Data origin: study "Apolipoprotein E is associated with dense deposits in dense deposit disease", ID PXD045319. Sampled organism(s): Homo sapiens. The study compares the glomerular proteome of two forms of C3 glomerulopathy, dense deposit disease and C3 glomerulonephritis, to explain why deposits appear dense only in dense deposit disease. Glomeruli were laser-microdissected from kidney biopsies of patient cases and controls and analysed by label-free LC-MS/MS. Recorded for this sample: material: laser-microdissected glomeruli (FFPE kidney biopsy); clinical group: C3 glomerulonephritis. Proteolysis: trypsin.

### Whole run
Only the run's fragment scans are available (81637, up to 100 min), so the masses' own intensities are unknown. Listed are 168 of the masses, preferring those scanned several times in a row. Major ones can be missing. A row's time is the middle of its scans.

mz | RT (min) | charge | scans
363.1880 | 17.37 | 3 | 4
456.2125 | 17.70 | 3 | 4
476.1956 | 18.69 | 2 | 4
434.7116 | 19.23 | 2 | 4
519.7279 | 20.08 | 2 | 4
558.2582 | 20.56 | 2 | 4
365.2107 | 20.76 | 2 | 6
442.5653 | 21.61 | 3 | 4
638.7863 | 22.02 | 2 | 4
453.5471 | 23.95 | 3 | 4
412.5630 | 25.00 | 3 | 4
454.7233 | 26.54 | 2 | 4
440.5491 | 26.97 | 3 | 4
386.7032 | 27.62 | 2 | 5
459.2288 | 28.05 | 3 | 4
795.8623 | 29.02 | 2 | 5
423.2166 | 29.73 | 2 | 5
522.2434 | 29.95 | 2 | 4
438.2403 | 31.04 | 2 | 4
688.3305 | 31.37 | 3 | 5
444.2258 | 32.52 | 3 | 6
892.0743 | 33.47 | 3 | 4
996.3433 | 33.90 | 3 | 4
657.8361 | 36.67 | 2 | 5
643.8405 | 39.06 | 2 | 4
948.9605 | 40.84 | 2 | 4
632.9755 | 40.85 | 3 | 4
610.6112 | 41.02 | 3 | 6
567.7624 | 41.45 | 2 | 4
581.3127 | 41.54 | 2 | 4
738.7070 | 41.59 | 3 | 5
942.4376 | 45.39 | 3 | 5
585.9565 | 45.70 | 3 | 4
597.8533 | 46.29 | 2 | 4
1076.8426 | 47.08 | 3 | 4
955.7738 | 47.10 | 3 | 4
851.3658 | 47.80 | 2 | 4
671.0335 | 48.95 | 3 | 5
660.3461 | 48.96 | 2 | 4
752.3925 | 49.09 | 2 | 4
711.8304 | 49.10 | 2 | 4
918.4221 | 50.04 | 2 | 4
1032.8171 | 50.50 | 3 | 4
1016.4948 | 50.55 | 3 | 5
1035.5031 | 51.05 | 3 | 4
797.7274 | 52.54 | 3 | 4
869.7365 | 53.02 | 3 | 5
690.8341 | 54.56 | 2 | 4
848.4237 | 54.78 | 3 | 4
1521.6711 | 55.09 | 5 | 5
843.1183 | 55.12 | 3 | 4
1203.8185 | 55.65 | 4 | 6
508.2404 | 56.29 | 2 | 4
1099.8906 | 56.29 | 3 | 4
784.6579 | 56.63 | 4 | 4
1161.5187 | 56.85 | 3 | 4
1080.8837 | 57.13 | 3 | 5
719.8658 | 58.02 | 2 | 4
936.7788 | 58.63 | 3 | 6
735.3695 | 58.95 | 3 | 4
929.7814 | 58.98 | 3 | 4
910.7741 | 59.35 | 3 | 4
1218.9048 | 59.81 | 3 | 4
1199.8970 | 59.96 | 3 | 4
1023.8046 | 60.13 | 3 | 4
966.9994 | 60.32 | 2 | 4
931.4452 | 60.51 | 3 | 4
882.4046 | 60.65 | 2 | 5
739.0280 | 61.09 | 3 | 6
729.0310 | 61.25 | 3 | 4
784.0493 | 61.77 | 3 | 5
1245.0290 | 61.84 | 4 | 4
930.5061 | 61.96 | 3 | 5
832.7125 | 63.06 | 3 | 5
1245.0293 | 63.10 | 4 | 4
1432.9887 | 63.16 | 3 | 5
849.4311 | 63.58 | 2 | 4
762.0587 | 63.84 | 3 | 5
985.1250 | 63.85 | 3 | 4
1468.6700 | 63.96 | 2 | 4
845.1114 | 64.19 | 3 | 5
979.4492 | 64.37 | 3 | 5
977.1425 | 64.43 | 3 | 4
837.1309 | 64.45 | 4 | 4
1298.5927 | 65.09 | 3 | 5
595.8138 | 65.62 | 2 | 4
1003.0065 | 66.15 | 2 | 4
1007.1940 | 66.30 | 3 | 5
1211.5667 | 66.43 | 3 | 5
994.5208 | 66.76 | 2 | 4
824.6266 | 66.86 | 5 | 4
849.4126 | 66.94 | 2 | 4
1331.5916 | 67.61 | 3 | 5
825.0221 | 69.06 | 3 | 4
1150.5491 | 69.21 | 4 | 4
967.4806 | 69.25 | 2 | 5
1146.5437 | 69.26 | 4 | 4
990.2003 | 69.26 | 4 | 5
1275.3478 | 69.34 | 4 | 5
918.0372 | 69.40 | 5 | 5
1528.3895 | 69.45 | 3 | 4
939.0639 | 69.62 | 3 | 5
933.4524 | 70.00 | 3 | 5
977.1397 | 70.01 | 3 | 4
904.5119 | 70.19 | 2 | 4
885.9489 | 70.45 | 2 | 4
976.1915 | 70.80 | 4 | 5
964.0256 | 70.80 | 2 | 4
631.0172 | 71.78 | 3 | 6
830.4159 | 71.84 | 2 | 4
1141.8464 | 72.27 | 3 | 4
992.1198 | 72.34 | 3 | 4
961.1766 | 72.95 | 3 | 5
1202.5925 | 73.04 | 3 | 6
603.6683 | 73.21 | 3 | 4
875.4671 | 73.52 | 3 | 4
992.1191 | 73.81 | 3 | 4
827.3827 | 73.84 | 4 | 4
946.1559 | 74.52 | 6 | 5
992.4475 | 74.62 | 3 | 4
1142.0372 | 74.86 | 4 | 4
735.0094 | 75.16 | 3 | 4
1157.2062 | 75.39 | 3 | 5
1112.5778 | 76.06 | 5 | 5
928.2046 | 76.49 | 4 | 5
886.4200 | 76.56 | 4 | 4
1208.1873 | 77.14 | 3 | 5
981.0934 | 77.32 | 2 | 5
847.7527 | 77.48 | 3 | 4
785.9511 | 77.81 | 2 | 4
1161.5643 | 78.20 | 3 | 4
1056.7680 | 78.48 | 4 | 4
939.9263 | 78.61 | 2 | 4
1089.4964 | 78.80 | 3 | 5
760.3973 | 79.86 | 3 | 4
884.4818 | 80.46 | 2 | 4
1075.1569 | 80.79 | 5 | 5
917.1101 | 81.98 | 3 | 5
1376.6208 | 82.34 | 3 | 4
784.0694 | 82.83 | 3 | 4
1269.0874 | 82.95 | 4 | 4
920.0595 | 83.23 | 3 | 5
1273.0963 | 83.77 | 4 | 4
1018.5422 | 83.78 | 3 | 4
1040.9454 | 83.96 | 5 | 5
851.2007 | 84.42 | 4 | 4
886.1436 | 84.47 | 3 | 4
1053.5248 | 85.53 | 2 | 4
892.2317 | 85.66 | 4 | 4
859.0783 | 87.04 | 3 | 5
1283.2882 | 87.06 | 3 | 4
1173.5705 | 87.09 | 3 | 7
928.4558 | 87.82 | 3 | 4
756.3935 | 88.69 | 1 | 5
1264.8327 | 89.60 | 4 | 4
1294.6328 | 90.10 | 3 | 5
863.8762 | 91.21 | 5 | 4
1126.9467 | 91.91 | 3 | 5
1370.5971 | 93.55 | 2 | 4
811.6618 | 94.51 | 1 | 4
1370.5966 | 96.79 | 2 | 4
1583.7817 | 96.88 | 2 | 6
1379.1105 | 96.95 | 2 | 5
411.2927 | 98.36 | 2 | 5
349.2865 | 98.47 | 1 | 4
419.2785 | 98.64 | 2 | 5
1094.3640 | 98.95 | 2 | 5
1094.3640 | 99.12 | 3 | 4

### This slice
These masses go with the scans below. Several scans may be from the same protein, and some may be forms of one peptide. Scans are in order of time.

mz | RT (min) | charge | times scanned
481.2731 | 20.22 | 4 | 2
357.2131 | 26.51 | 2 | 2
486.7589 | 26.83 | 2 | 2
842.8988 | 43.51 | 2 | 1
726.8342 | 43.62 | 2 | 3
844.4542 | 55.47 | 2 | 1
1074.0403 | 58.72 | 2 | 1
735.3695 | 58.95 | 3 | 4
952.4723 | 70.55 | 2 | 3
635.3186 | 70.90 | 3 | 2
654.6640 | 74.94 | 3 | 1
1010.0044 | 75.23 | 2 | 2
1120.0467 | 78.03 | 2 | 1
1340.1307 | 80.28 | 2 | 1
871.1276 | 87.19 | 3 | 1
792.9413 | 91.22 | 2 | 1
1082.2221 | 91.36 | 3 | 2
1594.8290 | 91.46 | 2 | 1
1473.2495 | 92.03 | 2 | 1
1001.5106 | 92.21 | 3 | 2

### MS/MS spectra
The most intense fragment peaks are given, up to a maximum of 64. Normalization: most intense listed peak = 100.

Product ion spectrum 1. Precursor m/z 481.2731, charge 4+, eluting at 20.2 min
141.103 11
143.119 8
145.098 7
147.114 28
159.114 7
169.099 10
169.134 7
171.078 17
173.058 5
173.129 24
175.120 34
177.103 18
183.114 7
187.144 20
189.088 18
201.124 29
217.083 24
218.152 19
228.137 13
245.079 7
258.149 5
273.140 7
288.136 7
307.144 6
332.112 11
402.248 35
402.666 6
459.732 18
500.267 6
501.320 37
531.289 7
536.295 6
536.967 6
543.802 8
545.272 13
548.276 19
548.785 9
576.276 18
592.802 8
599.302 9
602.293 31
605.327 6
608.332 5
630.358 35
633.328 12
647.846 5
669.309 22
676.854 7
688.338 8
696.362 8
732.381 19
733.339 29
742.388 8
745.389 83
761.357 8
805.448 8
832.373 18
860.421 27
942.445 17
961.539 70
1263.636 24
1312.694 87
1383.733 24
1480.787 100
ID: VTIKPAPETEK(+14.02)RPQDAK
Conf.: 0.55
Lower-ranked matches: VTIKPAPETE(+14.02)KRPQDAK (prob. 0.15); VTIKPAPETEKRPQD(+14.02)AK (prob. 0.10); VTIKPAPETEKR(+14.02)PQDAK (prob. 0.10)
Too few site-determining ions to place the modification firmly.
From: Complement C3 (C3, P01024)
Peak assignments for the first candidate: y1 147.114, a2 173.129, b2-H2O 183.114, b2 201.124, y2 218.152, y14^3 536.967, y9^2 543.802, y11-H2O^2 647.846, y13-NH3^2 732.381, y11 1312.694, y12 1383.733, y13 1480.787

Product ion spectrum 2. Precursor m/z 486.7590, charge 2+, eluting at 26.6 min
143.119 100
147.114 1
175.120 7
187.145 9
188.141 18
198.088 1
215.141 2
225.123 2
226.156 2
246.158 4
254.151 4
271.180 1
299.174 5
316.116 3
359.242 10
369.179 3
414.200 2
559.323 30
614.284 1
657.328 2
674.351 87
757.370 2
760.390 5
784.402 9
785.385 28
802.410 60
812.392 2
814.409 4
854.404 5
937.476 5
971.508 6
ID: (+57.02)-LQDAEIAR
Conf.: 0.85
From: Protein S100-A6 (S100A6, P06703)
Peak assignments: a1 143.119, y1 175.120, y2 246.158, a2 271.180, b2 299.174, int(DAE) 316.116, y3 359.242, b3 414.200, y5 559.323, b5 614.284, y6-NH3 657.328, y6 674.351, y7-H2O 784.402, y7-NH3 785.385, y7 802.410

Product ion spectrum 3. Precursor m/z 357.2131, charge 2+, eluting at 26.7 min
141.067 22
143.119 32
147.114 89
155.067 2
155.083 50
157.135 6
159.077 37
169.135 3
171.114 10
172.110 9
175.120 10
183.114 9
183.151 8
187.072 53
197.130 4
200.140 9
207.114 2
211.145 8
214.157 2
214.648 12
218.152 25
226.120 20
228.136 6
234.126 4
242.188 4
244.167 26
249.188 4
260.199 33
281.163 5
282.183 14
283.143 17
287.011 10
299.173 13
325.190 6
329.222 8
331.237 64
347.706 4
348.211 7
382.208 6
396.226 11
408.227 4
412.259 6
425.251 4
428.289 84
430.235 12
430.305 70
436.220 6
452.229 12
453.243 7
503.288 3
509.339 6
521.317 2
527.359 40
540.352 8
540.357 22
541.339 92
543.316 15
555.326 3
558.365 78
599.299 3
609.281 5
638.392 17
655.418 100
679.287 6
ID: GEVPLAK
Conf.: 0.95
From: Raftlin (RFTN1, Q14699)
Peak assignments: y1 147.114, a2 159.077, b2 187.072, y2-H2O 200.140, y4^2 214.648, y2 218.152, int(PLA) 282.183, y3 331.237, prec-H2O^2 348.211, y4 428.289, y5 527.359, y6-H2O 638.392
Probable co-eluting peptide: GPQVALK (2+, m/z 356.72): b2 155.083, y2 260.199, b3 283.143, y4 430.305, y5 558.365, y6 655.418

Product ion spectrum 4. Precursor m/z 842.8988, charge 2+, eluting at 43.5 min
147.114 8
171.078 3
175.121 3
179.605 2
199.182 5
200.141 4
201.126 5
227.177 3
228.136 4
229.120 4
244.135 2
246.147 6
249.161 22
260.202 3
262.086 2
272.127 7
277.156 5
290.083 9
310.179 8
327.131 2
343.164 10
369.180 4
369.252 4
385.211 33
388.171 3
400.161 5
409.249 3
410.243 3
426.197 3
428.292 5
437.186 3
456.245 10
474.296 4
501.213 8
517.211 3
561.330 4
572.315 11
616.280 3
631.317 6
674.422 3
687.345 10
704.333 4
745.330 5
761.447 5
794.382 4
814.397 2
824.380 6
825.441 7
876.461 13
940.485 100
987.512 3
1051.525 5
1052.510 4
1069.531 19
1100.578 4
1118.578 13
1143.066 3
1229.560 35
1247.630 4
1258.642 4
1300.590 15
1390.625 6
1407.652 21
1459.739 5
ID: LDK(+27.99)AC(+57.02)EPGVDYVYK
Conf.: 0.90
From: Complement C3 (C3, P01024)
Peak assignments: y1 147.114, int(K(+27.99)A-CO) 200.141, a2 201.126, int(K(+27.99)A) 228.136, b2 229.120, int(C(+57.02)E-CO) 262.086, int(DK(+27.99)) 272.127, int(C(+57.02)E) 290.083, y2 310.179, int(DK(+27.99)A) 343.164, int(PGVD) 369.180, b3 385.211, int(K(+27.99)AC(+57.02)) 388.171, y3 409.249, b4 456.245, int(K(+27.99)AC(+57.02)E) 517.211, y4 572.315, b5 616.280, int(PGVDYV) 631.317, y5 687.345, b6 745.330, y8 940.485, y9-H2O 1051.525, y9-NH3 1052.510, y9 1069.531, y10 1229.560, y11 1300.590

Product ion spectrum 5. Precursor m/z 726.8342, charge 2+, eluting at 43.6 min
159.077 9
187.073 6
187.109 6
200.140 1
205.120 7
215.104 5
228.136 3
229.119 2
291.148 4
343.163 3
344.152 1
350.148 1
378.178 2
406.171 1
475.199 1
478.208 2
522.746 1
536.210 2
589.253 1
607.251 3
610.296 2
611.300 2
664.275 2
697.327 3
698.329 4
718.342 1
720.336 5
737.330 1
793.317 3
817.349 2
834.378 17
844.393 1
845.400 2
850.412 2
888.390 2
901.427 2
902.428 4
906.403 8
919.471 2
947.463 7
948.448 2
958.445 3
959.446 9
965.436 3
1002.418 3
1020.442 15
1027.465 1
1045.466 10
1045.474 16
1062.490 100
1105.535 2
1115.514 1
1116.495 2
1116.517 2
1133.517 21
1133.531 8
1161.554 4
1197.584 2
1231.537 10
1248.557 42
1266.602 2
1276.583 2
ID: DAPDHQELNLDVS
Conf.: 0.99
From: Complement C3 (C3, P01024)
Peak assignments: a2 159.077, b2 187.073, y2-H2O 187.109, y2 205.120, int(NLD) 343.163, int(PDH) 350.148, int(PDHQ) 478.208, b5 536.210, int(PDHQE) 607.251, b6 664.275, int(PDHQEL) 720.336, b7 793.317, b8-H2O 888.390, b8 906.403, b9 1020.442, a10 1105.535, b10-H2O 1115.514, b10-NH3 1116.495, b10 1133.517, b11-NH3 1231.537, b11 1248.557, y11 1266.602

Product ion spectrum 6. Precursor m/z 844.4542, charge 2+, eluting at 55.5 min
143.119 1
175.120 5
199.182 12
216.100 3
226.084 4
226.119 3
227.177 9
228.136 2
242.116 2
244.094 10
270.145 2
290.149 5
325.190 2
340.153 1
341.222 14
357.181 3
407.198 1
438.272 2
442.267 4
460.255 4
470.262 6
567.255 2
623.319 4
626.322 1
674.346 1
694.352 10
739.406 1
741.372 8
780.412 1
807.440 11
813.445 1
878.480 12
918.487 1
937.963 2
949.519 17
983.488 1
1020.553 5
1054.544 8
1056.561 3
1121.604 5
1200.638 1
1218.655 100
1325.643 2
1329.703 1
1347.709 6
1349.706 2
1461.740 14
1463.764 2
ID: IINEPTAAAIAYGLDR
Conf.: 0.99
From: Heat shock 70 kDa protein 1A (HSPA1A, P0DMV8) (or a close relative)
Peak assignments: y1 175.120, a2 199.182, int(NE-CO) 216.100, int(NE-H2O) 226.084, b2 227.177, int(IN) 228.136, int(NE) 244.094, int(PTA) 270.145, y2 290.149, b3 341.222, int(INE) 357.181, a4 442.267, y4 460.255, b4 470.262, y5 623.319, y13^2 674.346, y6 694.352, b7 739.406, y7 807.440, y8 878.480, y9 949.519, y10 1020.553, y11 1121.604, y12-H2O 1200.638, y12 1218.655, y13-H2O 1329.703, y13 1347.709, y14 1461.740

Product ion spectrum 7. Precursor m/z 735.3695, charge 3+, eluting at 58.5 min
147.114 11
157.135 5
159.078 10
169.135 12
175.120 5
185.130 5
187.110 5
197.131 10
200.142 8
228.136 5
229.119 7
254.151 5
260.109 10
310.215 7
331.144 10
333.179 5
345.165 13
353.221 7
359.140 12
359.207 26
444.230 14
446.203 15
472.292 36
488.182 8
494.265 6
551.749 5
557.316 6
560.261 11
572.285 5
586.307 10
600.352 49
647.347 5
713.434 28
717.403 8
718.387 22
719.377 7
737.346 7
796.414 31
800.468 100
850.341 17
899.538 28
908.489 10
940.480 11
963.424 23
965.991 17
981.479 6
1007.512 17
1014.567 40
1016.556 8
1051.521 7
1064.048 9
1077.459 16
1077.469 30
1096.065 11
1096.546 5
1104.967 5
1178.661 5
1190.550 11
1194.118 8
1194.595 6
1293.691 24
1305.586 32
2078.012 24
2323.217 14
ID: DAPDH(+57.02)QELNLDVSLQLPSR
Conf.: 0.40
Lower-ranked matches: (+57.02)-DAPDHQELNLDVSLQLPSR (prob. 0.15)
Too few site-determining ions to place the modification firmly.
From: Complement C3 (C3, P01024), if the peptide is right
Peak assignments for the first candidate: a2 159.078, y1 175.120, int(VS) 187.110, y4-NH3^2 228.136, int(LD) 229.119, y3 359.207, y4 472.292, y5 600.352, y6 713.434, b13-H2O^2 737.346, y7 800.468, b7 850.341, y8 899.538, b8 963.424, y9 1014.567, b9 1077.459, b10 1190.550, b11 1305.586

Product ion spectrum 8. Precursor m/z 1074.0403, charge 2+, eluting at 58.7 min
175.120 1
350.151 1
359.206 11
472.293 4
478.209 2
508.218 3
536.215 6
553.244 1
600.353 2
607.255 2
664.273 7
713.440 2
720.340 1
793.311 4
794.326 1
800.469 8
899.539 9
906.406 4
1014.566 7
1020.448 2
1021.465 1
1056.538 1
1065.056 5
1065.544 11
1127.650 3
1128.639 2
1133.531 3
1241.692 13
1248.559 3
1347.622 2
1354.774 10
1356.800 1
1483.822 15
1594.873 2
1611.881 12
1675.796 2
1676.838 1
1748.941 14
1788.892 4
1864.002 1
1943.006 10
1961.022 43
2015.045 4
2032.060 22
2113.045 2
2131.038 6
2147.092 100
Compared with scan 5, the neutral mass is about 694.41 Da heavier. The peaks in common include scan 5's b5, b6, b7, b8, b9, b10 and b11. Moved by the same mass: that scan's y2 to 899.539 (y8 here), y11 to 1961.022 (y17 here).
ID: DAPDHQELNLDVSLQLPSR
Conf.: 0.99
From: Complement C3 (C3, P01024)
Peak assignments: y1 175.120, int(PDH) 350.151, y3 359.206, y4 472.293, int(PDHQ) 478.209, a5 508.218, b5 536.215, y5 600.353, int(PDHQE) 607.255, b6 664.273, y6 713.440, int(PDHQEL) 720.340, b7 793.311, y7 800.469, y8 899.539, b8 906.406, y9 1014.566, b9 1020.448, prec-NH3^2 1065.544, y10 1127.650, b10 1133.531, y11 1241.692, b11 1248.559, b12 1347.622, y12 1354.774, y13 1483.822, y14 1611.881, b15 1675.796, y15 1748.941, b16 1788.892, y17-H2O 1943.006, y17 1961.022, y18-NH3 2015.045, y18 2032.060, prec 2147.092

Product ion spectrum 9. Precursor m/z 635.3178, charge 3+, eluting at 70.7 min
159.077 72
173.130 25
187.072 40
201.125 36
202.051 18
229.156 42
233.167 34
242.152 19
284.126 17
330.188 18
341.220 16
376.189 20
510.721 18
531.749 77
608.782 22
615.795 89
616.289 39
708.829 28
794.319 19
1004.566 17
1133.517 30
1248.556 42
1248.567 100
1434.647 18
Compared with scan 8, this peptide measures about 243.13 Da lighter. Shared peaks include scan 8's b10 and b11. Shifted by that mass: scan 8's y4 to 229.156 (y2 here).
ID: DAPDHQELNLDVSLQLP
Conf.: 0.90
From: Complement C3 (C3, P01024)
Peak assignments: a2 159.077, b2 187.072, y2 229.156, b3 284.126, int(LNL) 341.220, b9^2 510.721, b13-H2O^2 708.829, b10 1133.517, b11 1248.556, b13 1434.647

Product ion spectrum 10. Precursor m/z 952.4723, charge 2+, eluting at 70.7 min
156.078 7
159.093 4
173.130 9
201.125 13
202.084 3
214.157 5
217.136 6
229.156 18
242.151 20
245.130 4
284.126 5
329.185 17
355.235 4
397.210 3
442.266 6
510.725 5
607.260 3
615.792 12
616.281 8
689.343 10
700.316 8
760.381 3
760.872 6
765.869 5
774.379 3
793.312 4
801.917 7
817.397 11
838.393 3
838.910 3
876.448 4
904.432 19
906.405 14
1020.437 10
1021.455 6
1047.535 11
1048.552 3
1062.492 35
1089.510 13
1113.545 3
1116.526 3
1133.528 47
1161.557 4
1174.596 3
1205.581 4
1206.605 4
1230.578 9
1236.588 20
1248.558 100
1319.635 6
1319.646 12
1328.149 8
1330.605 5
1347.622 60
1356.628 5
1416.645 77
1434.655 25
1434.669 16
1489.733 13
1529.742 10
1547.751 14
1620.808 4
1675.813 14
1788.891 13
The same neutral mass as scan 9, in a different charge state and at about the same time. Shared peaks include scan 9's b3, b9^2, b10, b11, b13 and y2.
ID: DAPDHQELNLDVSLQLP
Conf.: 0.99
From: Complement C3 (C3, P01024)
Peak assignments: int(SL-CO) 173.130, int(SL) 201.125, int(LQ-CO) 214.157, y2 229.156, int(LQ) 242.151, b3 284.126, int(SLQ) 329.185, int(LQL) 355.235, int(SLQL) 442.266, b9^2 510.725, b14-NH3^2 765.869, b14^2 774.379, b7 793.312, y14-H2O^2 801.917, b15^2 838.393, b8 906.405, b9 1020.437, b10 1133.528, b11 1248.558, a12 1319.635, b12-NH3 1330.605, b12 1347.622, b13-H2O 1416.645, b13 1434.655, b14-H2O 1529.742, b14 1547.751, y14 1620.808, b15 1675.813, b16 1788.891

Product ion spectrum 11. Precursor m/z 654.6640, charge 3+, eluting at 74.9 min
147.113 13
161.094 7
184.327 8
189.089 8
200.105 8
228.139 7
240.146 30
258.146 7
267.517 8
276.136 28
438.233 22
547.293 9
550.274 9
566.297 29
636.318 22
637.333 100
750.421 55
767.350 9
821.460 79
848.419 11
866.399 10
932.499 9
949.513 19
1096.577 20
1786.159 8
ID: STQATFMVFQALAQYQK
Conf.: 0.99
From: Complement C3 (C3, P01024)
Peak assignments: y1 147.113, a2 161.094, b2 189.089, int(QA) 200.105, y2-NH3 258.146, int(FQ) 276.136, y3 438.233, y4 566.297, y5 637.333, y6 750.421, b7 767.350, y7 821.460, b8 866.399, y8-NH3 932.499, y8 949.513, y9 1096.577

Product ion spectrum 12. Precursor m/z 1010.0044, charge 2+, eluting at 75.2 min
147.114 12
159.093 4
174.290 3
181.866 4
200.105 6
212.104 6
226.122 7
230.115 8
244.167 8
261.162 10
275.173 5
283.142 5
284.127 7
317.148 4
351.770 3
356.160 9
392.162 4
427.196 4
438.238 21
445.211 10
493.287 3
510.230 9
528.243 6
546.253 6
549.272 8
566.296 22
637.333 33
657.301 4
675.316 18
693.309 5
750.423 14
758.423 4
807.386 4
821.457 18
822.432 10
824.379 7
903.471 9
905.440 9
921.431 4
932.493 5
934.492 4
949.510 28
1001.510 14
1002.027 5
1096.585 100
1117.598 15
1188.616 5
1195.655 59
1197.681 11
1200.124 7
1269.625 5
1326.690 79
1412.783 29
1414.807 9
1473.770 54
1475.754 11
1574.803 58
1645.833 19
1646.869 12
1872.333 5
Relative to scan 11, this peptide measures about 57.02 Da heavier. The peaks in common include that scan's y1, y3, y4, y5, y6, y7, y8 and y9. Shifted by that mass: that scan's b7 to 824.379 (b8 here).
ID: GSTQATFMVFQALAQYQK
Conf.: 0.99
From: Complement C3 (C3, P01024)
Peak assignments: y1 147.114, int(QA) 200.105, int(TQ-H2O) 212.104, int(TQ) 230.115, y2 275.173, int(STQ) 317.148, b4-H2O 356.160, b5-H2O 427.196, y3 438.238, b5 445.211, b6-H2O 528.243, b6 546.253, y4-NH3 549.272, y4 566.296, y5 637.333, b7-H2O 675.316, b7 693.309, y6 750.423, y7 821.457, b8 824.379, b9-H2O 905.440, y8-NH3 932.493, y8 949.510, prec-NH3^2 1001.510, y9 1096.585, y10 1195.655, b12 1269.625, y11 1326.690, y12 1473.770, y13 1574.803, y14 1645.833

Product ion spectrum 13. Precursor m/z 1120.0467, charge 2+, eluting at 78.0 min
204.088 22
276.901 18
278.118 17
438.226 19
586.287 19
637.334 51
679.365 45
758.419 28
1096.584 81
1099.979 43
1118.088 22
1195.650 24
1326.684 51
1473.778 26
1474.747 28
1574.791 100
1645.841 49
Compared with scan 12, this peptide measures about 220.08 Da heavier. Shared peaks include scan 12's y3, y5, y9, y10, y11, y12, y13 and y14.
ID: GYGSTQATFMVFQALAQYQK
Conf.: 0.90
From: Complement C3 (C3, P01024)
Peak assignments: b3 278.118, y3 438.226, y5 637.334, y9 1096.584, y10 1195.650, y11 1326.684, y12 1473.778, y13 1574.791, y14 1645.841

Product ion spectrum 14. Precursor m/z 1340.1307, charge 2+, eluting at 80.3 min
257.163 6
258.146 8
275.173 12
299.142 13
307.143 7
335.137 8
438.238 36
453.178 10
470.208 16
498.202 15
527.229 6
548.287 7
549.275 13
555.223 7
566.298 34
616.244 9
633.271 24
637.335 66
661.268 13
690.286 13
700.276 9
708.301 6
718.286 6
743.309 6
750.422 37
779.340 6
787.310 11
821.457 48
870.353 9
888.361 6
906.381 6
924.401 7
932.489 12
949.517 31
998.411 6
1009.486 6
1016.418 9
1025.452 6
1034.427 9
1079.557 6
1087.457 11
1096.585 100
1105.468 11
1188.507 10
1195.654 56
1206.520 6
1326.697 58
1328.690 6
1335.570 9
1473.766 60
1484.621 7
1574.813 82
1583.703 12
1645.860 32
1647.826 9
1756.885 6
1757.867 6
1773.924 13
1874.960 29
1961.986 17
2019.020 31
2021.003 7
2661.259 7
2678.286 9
Against scan 13, this peptide measures about 440.17 Da heavier. Recurring here: scan 13's y3, y5, y9, y10, y11, y12, y13 and y14. Shifted by that mass: that scan's b3 to 718.286 (b7 here).
ID: YYGGGYGSTQATFMVFQALAQYQK
Conf.: 0.99
From: Complement C3 (C3, P01024)
Peak assignments: y2-H2O 257.163, y2-NH3 258.146, y2 275.173, a2 299.142, int(YGGG) 335.137, y3 438.238, a5 470.208, b5 498.202, y4-H2O 548.287, y4-NH3 549.275, y4 566.298, a6 633.271, y5 637.335, b6 661.268, b7-H2O 700.276, b7 718.286, y6 750.422, b8-H2O 787.310, y7 821.457, b9-H2O 888.361, y8-NH3 932.489, y8 949.517, b10-H2O 1016.418, b10 1034.427, y9-NH3 1079.557, b11-H2O 1087.457, y9 1096.585, b11 1105.468, b12-H2O 1188.507, y10 1195.654, b12 1206.520, y11 1326.697, b13-H2O 1335.570, y12 1473.766, b14 1484.621, y13 1574.813, b15 1583.703, y14 1645.860, y15-NH3 1756.885, y15 1773.924, y16 1874.960, y17 1961.986, y18 2019.020

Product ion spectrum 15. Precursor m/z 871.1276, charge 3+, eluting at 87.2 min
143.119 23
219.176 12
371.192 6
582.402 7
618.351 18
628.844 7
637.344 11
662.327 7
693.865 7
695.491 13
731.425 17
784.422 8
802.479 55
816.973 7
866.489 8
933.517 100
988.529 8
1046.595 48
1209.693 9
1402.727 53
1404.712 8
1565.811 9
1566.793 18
ID: LVK(+14.02)VQLSNDFDEYIMAIEQTIK
Conf.: 0.35
From: Complement C3 (C3, P01024), if the peptide is right
Peak assignments: int(IEQ) 371.192, b5 582.402, y5 618.351, b11-NH3^2 628.844, b11^2 637.344, b6 695.491, y6 731.425, y7 802.479, y8 933.517, b17-H2O^2 988.529, y9 1046.595, b12 1402.727, b13 1565.811

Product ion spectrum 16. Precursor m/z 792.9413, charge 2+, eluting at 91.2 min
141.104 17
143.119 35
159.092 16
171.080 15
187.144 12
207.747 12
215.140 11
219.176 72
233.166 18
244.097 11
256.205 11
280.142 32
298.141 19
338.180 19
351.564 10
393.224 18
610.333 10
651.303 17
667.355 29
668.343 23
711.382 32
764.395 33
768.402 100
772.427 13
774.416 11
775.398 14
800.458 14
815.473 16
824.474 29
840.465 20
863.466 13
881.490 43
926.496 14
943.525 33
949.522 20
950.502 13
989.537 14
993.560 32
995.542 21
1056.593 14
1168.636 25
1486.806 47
ID: unidentified

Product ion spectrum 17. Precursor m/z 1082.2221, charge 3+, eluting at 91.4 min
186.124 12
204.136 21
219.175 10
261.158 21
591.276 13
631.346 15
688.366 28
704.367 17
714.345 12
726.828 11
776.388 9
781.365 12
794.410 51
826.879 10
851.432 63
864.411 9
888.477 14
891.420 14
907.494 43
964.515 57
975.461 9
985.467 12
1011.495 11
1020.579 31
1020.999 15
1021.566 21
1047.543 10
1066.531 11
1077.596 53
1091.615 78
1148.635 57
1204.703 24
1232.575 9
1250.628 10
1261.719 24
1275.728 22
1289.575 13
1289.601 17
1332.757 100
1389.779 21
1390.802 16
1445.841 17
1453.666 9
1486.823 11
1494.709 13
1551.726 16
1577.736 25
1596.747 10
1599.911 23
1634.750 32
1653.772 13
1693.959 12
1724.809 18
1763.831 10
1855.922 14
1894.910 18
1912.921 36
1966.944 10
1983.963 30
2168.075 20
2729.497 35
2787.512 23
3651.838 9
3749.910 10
ID: NKDQEVNFQE(+57.02)YVTFLGALALIYNEALKG
Conf.: 0.70
From: Protein S100-A6 (S100A6, P06703), if the peptide is right
Peak assignments: y2-H2O 186.124, y2 204.136, y6 631.346, b6 714.345, b11^2 726.828, y7-H2O 776.388, y7 794.410, b13^2 826.879, b14-H2O^2 891.420, y8 907.494, b8 975.461, b16^2 985.467, y9 1020.579, b17^2 1020.999, y10 1091.615, y11 1204.703, y12 1275.728, b10 1289.575, y13 1332.757, y14 1445.841, b12 1551.726, b13-H2O 1634.750, y16 1693.959, b15-H2O 1894.910, b15 1912.921

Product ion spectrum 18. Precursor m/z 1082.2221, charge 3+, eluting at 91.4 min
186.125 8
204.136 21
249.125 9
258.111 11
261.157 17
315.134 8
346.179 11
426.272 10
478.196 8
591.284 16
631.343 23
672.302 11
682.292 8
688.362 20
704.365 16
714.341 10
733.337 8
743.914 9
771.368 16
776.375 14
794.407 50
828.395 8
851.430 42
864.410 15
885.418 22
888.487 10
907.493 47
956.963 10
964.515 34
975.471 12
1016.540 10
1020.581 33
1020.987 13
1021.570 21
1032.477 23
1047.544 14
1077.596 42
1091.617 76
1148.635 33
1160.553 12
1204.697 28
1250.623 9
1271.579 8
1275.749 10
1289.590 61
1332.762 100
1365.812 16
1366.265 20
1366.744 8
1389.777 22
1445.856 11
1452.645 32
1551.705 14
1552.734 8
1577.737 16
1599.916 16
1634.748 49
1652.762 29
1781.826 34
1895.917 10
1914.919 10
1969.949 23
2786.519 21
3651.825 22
ID: NK(+57.02)DQEVNFQEYVTFLGALALIYNEALKG
Conf.: 0.45
Lower-ranked matches: NKDQE(+57.02)VNFQEYVTFLGALALIYNEALKG (prob. 0.10); (+57.02)-NKDQEVNFQEYVTFLGALALIYNEALKG (prob. 0.10); NKD(+57.02)QEVNFQEYVTFLGALALIYNEALKG (prob. 0.05)
Too few site-determining ions to place the modification firmly.
From: Protein S100-A6 (S100A6, P06703), if the peptide is right
Peak assignments for the first candidate: y2-H2O 186.125, y2 204.136, int(TF) 249.125, int(QE) 258.111, int(NEA) 315.134, int(YNEA) 478.196, y6 631.343, b5 672.302, b6 771.368, b12^2 776.375, y7 794.407, b7 885.418, y17-NH3^2 888.487, y8 907.493, b15^2 956.963, y9 1020.581, b17^2 1020.987, b8 1032.477, y10 1091.617, b9 1160.553, y11 1204.697, b10-H2O 1271.579, y12 1275.749, b10 1289.590, y13 1332.762, y14 1445.856, b11 1452.645, b12 1551.705, b13-H2O 1634.748, b13 1652.762, b14-H2O 1781.826, b15-NH3 1895.917, b16 1969.949

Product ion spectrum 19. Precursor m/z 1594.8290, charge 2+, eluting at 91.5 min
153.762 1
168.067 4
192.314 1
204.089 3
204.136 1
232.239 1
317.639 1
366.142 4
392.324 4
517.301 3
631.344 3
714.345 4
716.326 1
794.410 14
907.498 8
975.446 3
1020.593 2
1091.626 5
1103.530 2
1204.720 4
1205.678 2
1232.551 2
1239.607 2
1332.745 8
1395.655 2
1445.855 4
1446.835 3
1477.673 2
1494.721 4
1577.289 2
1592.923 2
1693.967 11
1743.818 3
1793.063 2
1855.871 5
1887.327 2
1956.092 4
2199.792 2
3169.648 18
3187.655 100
ID: NKDQEVNFQEYVTFLGALALIYNEALKG at M+1
Conf.: 0.90
From: Protein S100-A6 (S100A6, P06703)
Peak assignments: y2 204.136, y5 517.301, y6 631.344, b6 714.345, y7 794.410, y8 907.498, b8 975.446, y9 1020.593, y10 1091.626, b9 1103.530, y11 1204.720, b10 1232.551, y13 1332.745, y14 1445.855, b12-NH3 1477.673, b12 1494.721, y15 1592.923, y16 1693.967, y17 1793.063, b15 1855.871, y18 1956.092, prec 3187.655

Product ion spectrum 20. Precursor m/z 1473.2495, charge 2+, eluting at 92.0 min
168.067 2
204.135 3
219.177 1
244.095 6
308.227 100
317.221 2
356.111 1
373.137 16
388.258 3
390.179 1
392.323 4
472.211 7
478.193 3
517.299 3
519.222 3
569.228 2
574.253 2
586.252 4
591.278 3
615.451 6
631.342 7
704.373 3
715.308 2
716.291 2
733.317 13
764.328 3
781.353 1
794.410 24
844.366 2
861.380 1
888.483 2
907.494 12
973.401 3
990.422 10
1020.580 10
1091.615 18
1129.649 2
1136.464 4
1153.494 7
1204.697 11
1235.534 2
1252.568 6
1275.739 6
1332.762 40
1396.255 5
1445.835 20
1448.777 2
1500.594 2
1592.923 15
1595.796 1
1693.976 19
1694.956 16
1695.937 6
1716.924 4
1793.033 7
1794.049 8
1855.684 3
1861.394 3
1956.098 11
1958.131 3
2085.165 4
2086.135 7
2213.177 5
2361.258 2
ID: DQEVNFQEYVTFLGALALIYNEALKG
Conf.: 0.99
From: Protein S100-A6 (S100A6, P06703)
Peak assignments: y2 204.135, b2 244.095, y3 317.221, b3-NH3 356.111, b3 373.137, y4 388.258, int(NFQ) 390.179, b4 472.211, int(YNEA) 478.193, y5 517.299, int(NFQE) 519.222, b5-NH3 569.228, b5 586.252, y6 631.342, b6-H2O 715.308, b6-NH3 716.291, b6 733.317, y7 794.410, b7-NH3 844.366, b7 861.380, y8 907.494, b8-NH3 973.401, b8 990.422, y9 1020.580, y10 1091.615, b9-NH3 1136.464, b9 1153.494, y11 1204.697, b10-NH3 1235.534, b10 1252.568, y12 1275.739, y13 1332.762, y14 1445.835, y15 1592.923, y16 1693.976, y17 1793.033, y17+i 1794.049, y18 1956.098, y19 2085.165, y20 2213.177

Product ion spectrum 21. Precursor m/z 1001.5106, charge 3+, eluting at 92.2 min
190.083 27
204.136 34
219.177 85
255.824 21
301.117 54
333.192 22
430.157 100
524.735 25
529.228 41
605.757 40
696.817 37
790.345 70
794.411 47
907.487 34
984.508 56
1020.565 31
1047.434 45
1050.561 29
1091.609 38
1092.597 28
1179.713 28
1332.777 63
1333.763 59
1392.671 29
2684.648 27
ID: (+57.02)-DQEVNFQEYVTFLGALALIYNEALKG
Conf.: 0.40
From: Protein S100-A6 (S100A6, P06703), if the peptide is right
Peak assignments: y2 204.136, b2 301.117, b3 430.157, b4 529.228, b6 790.345, y7 794.411, y8 907.487, y9 1020.565, b8 1047.434, y10 1091.609, y13 1332.777

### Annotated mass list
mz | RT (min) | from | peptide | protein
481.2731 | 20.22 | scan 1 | VTIKPAPETEK(+14.02)RPQDAK (site uncertain) | C3
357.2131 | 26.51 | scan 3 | GEVPLAK | RFTN1
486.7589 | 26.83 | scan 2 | (+57.02)-LQDAEIAR | S100A6
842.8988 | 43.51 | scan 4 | LDK(+27.99)AC(+57.02)EPGVDYVYK | C3
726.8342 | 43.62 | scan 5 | DAPDHQELNLDVS | C3
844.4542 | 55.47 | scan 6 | IINEPTAAAIAYGLDR | HSPA1A (or a close relative)
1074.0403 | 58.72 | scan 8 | DAPDHQELNLDVSLQLPSR | C3
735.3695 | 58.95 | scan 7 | DAPDH(+57.02)QELNLDVSLQLPSR (only a guess) | C3, if the peptide is right
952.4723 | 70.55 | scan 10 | DAPDHQELNLDVSLQLP | C3
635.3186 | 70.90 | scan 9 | DAPDHQELNLDVSLQLP | C3
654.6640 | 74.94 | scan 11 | STQATFMVFQALAQYQK | C3
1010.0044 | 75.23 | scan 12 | GSTQATFMVFQALAQYQK | C3
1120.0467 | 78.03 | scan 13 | GYGSTQATFMVFQALAQYQK | C3
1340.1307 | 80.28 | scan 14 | YYGGGYGSTQATFMVFQALAQYQK | C3
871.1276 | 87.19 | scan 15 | LVK(+14.02)VQLSNDFDEYIMAIEQTIK (only a guess) | C3, if the peptide is right
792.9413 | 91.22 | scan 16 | not assigned | -
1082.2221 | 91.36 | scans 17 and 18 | NKDQEVNFQE(+57.02)YVTFLGALALIYNEALKG (uncertain) | S100A6, if the peptide is right
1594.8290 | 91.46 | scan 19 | NKDQEVNFQEYVTFLGALALIYNEALKG at M+1 | S100A6
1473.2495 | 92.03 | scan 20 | DQEVNFQEYVTFLGALALIYNEALKG | S100A6
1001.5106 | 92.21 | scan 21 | (+57.02)-DQEVNFQEYVTFLGALALIYNEALKG (only a guess) | S100A6, if the peptide is right

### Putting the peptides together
- Scans 1, 4, 5, 8, 9, 10, 11, 12, 13 and 14: 9 peptides of Complement C3 (C3, P01024). These scans cover residues 1261-1303, 1365-1381 and 1533-1546 of its 1663 residues. Scans 7 and 15 may belong here too.
- Scans 2, 19 and 20: 3 peptides of Protein S100-A6 (S100A6, P06703). These scans cover residues 48-55 and 63-90 of its 90 residues. Scans 17, 18 and 21 may belong here too.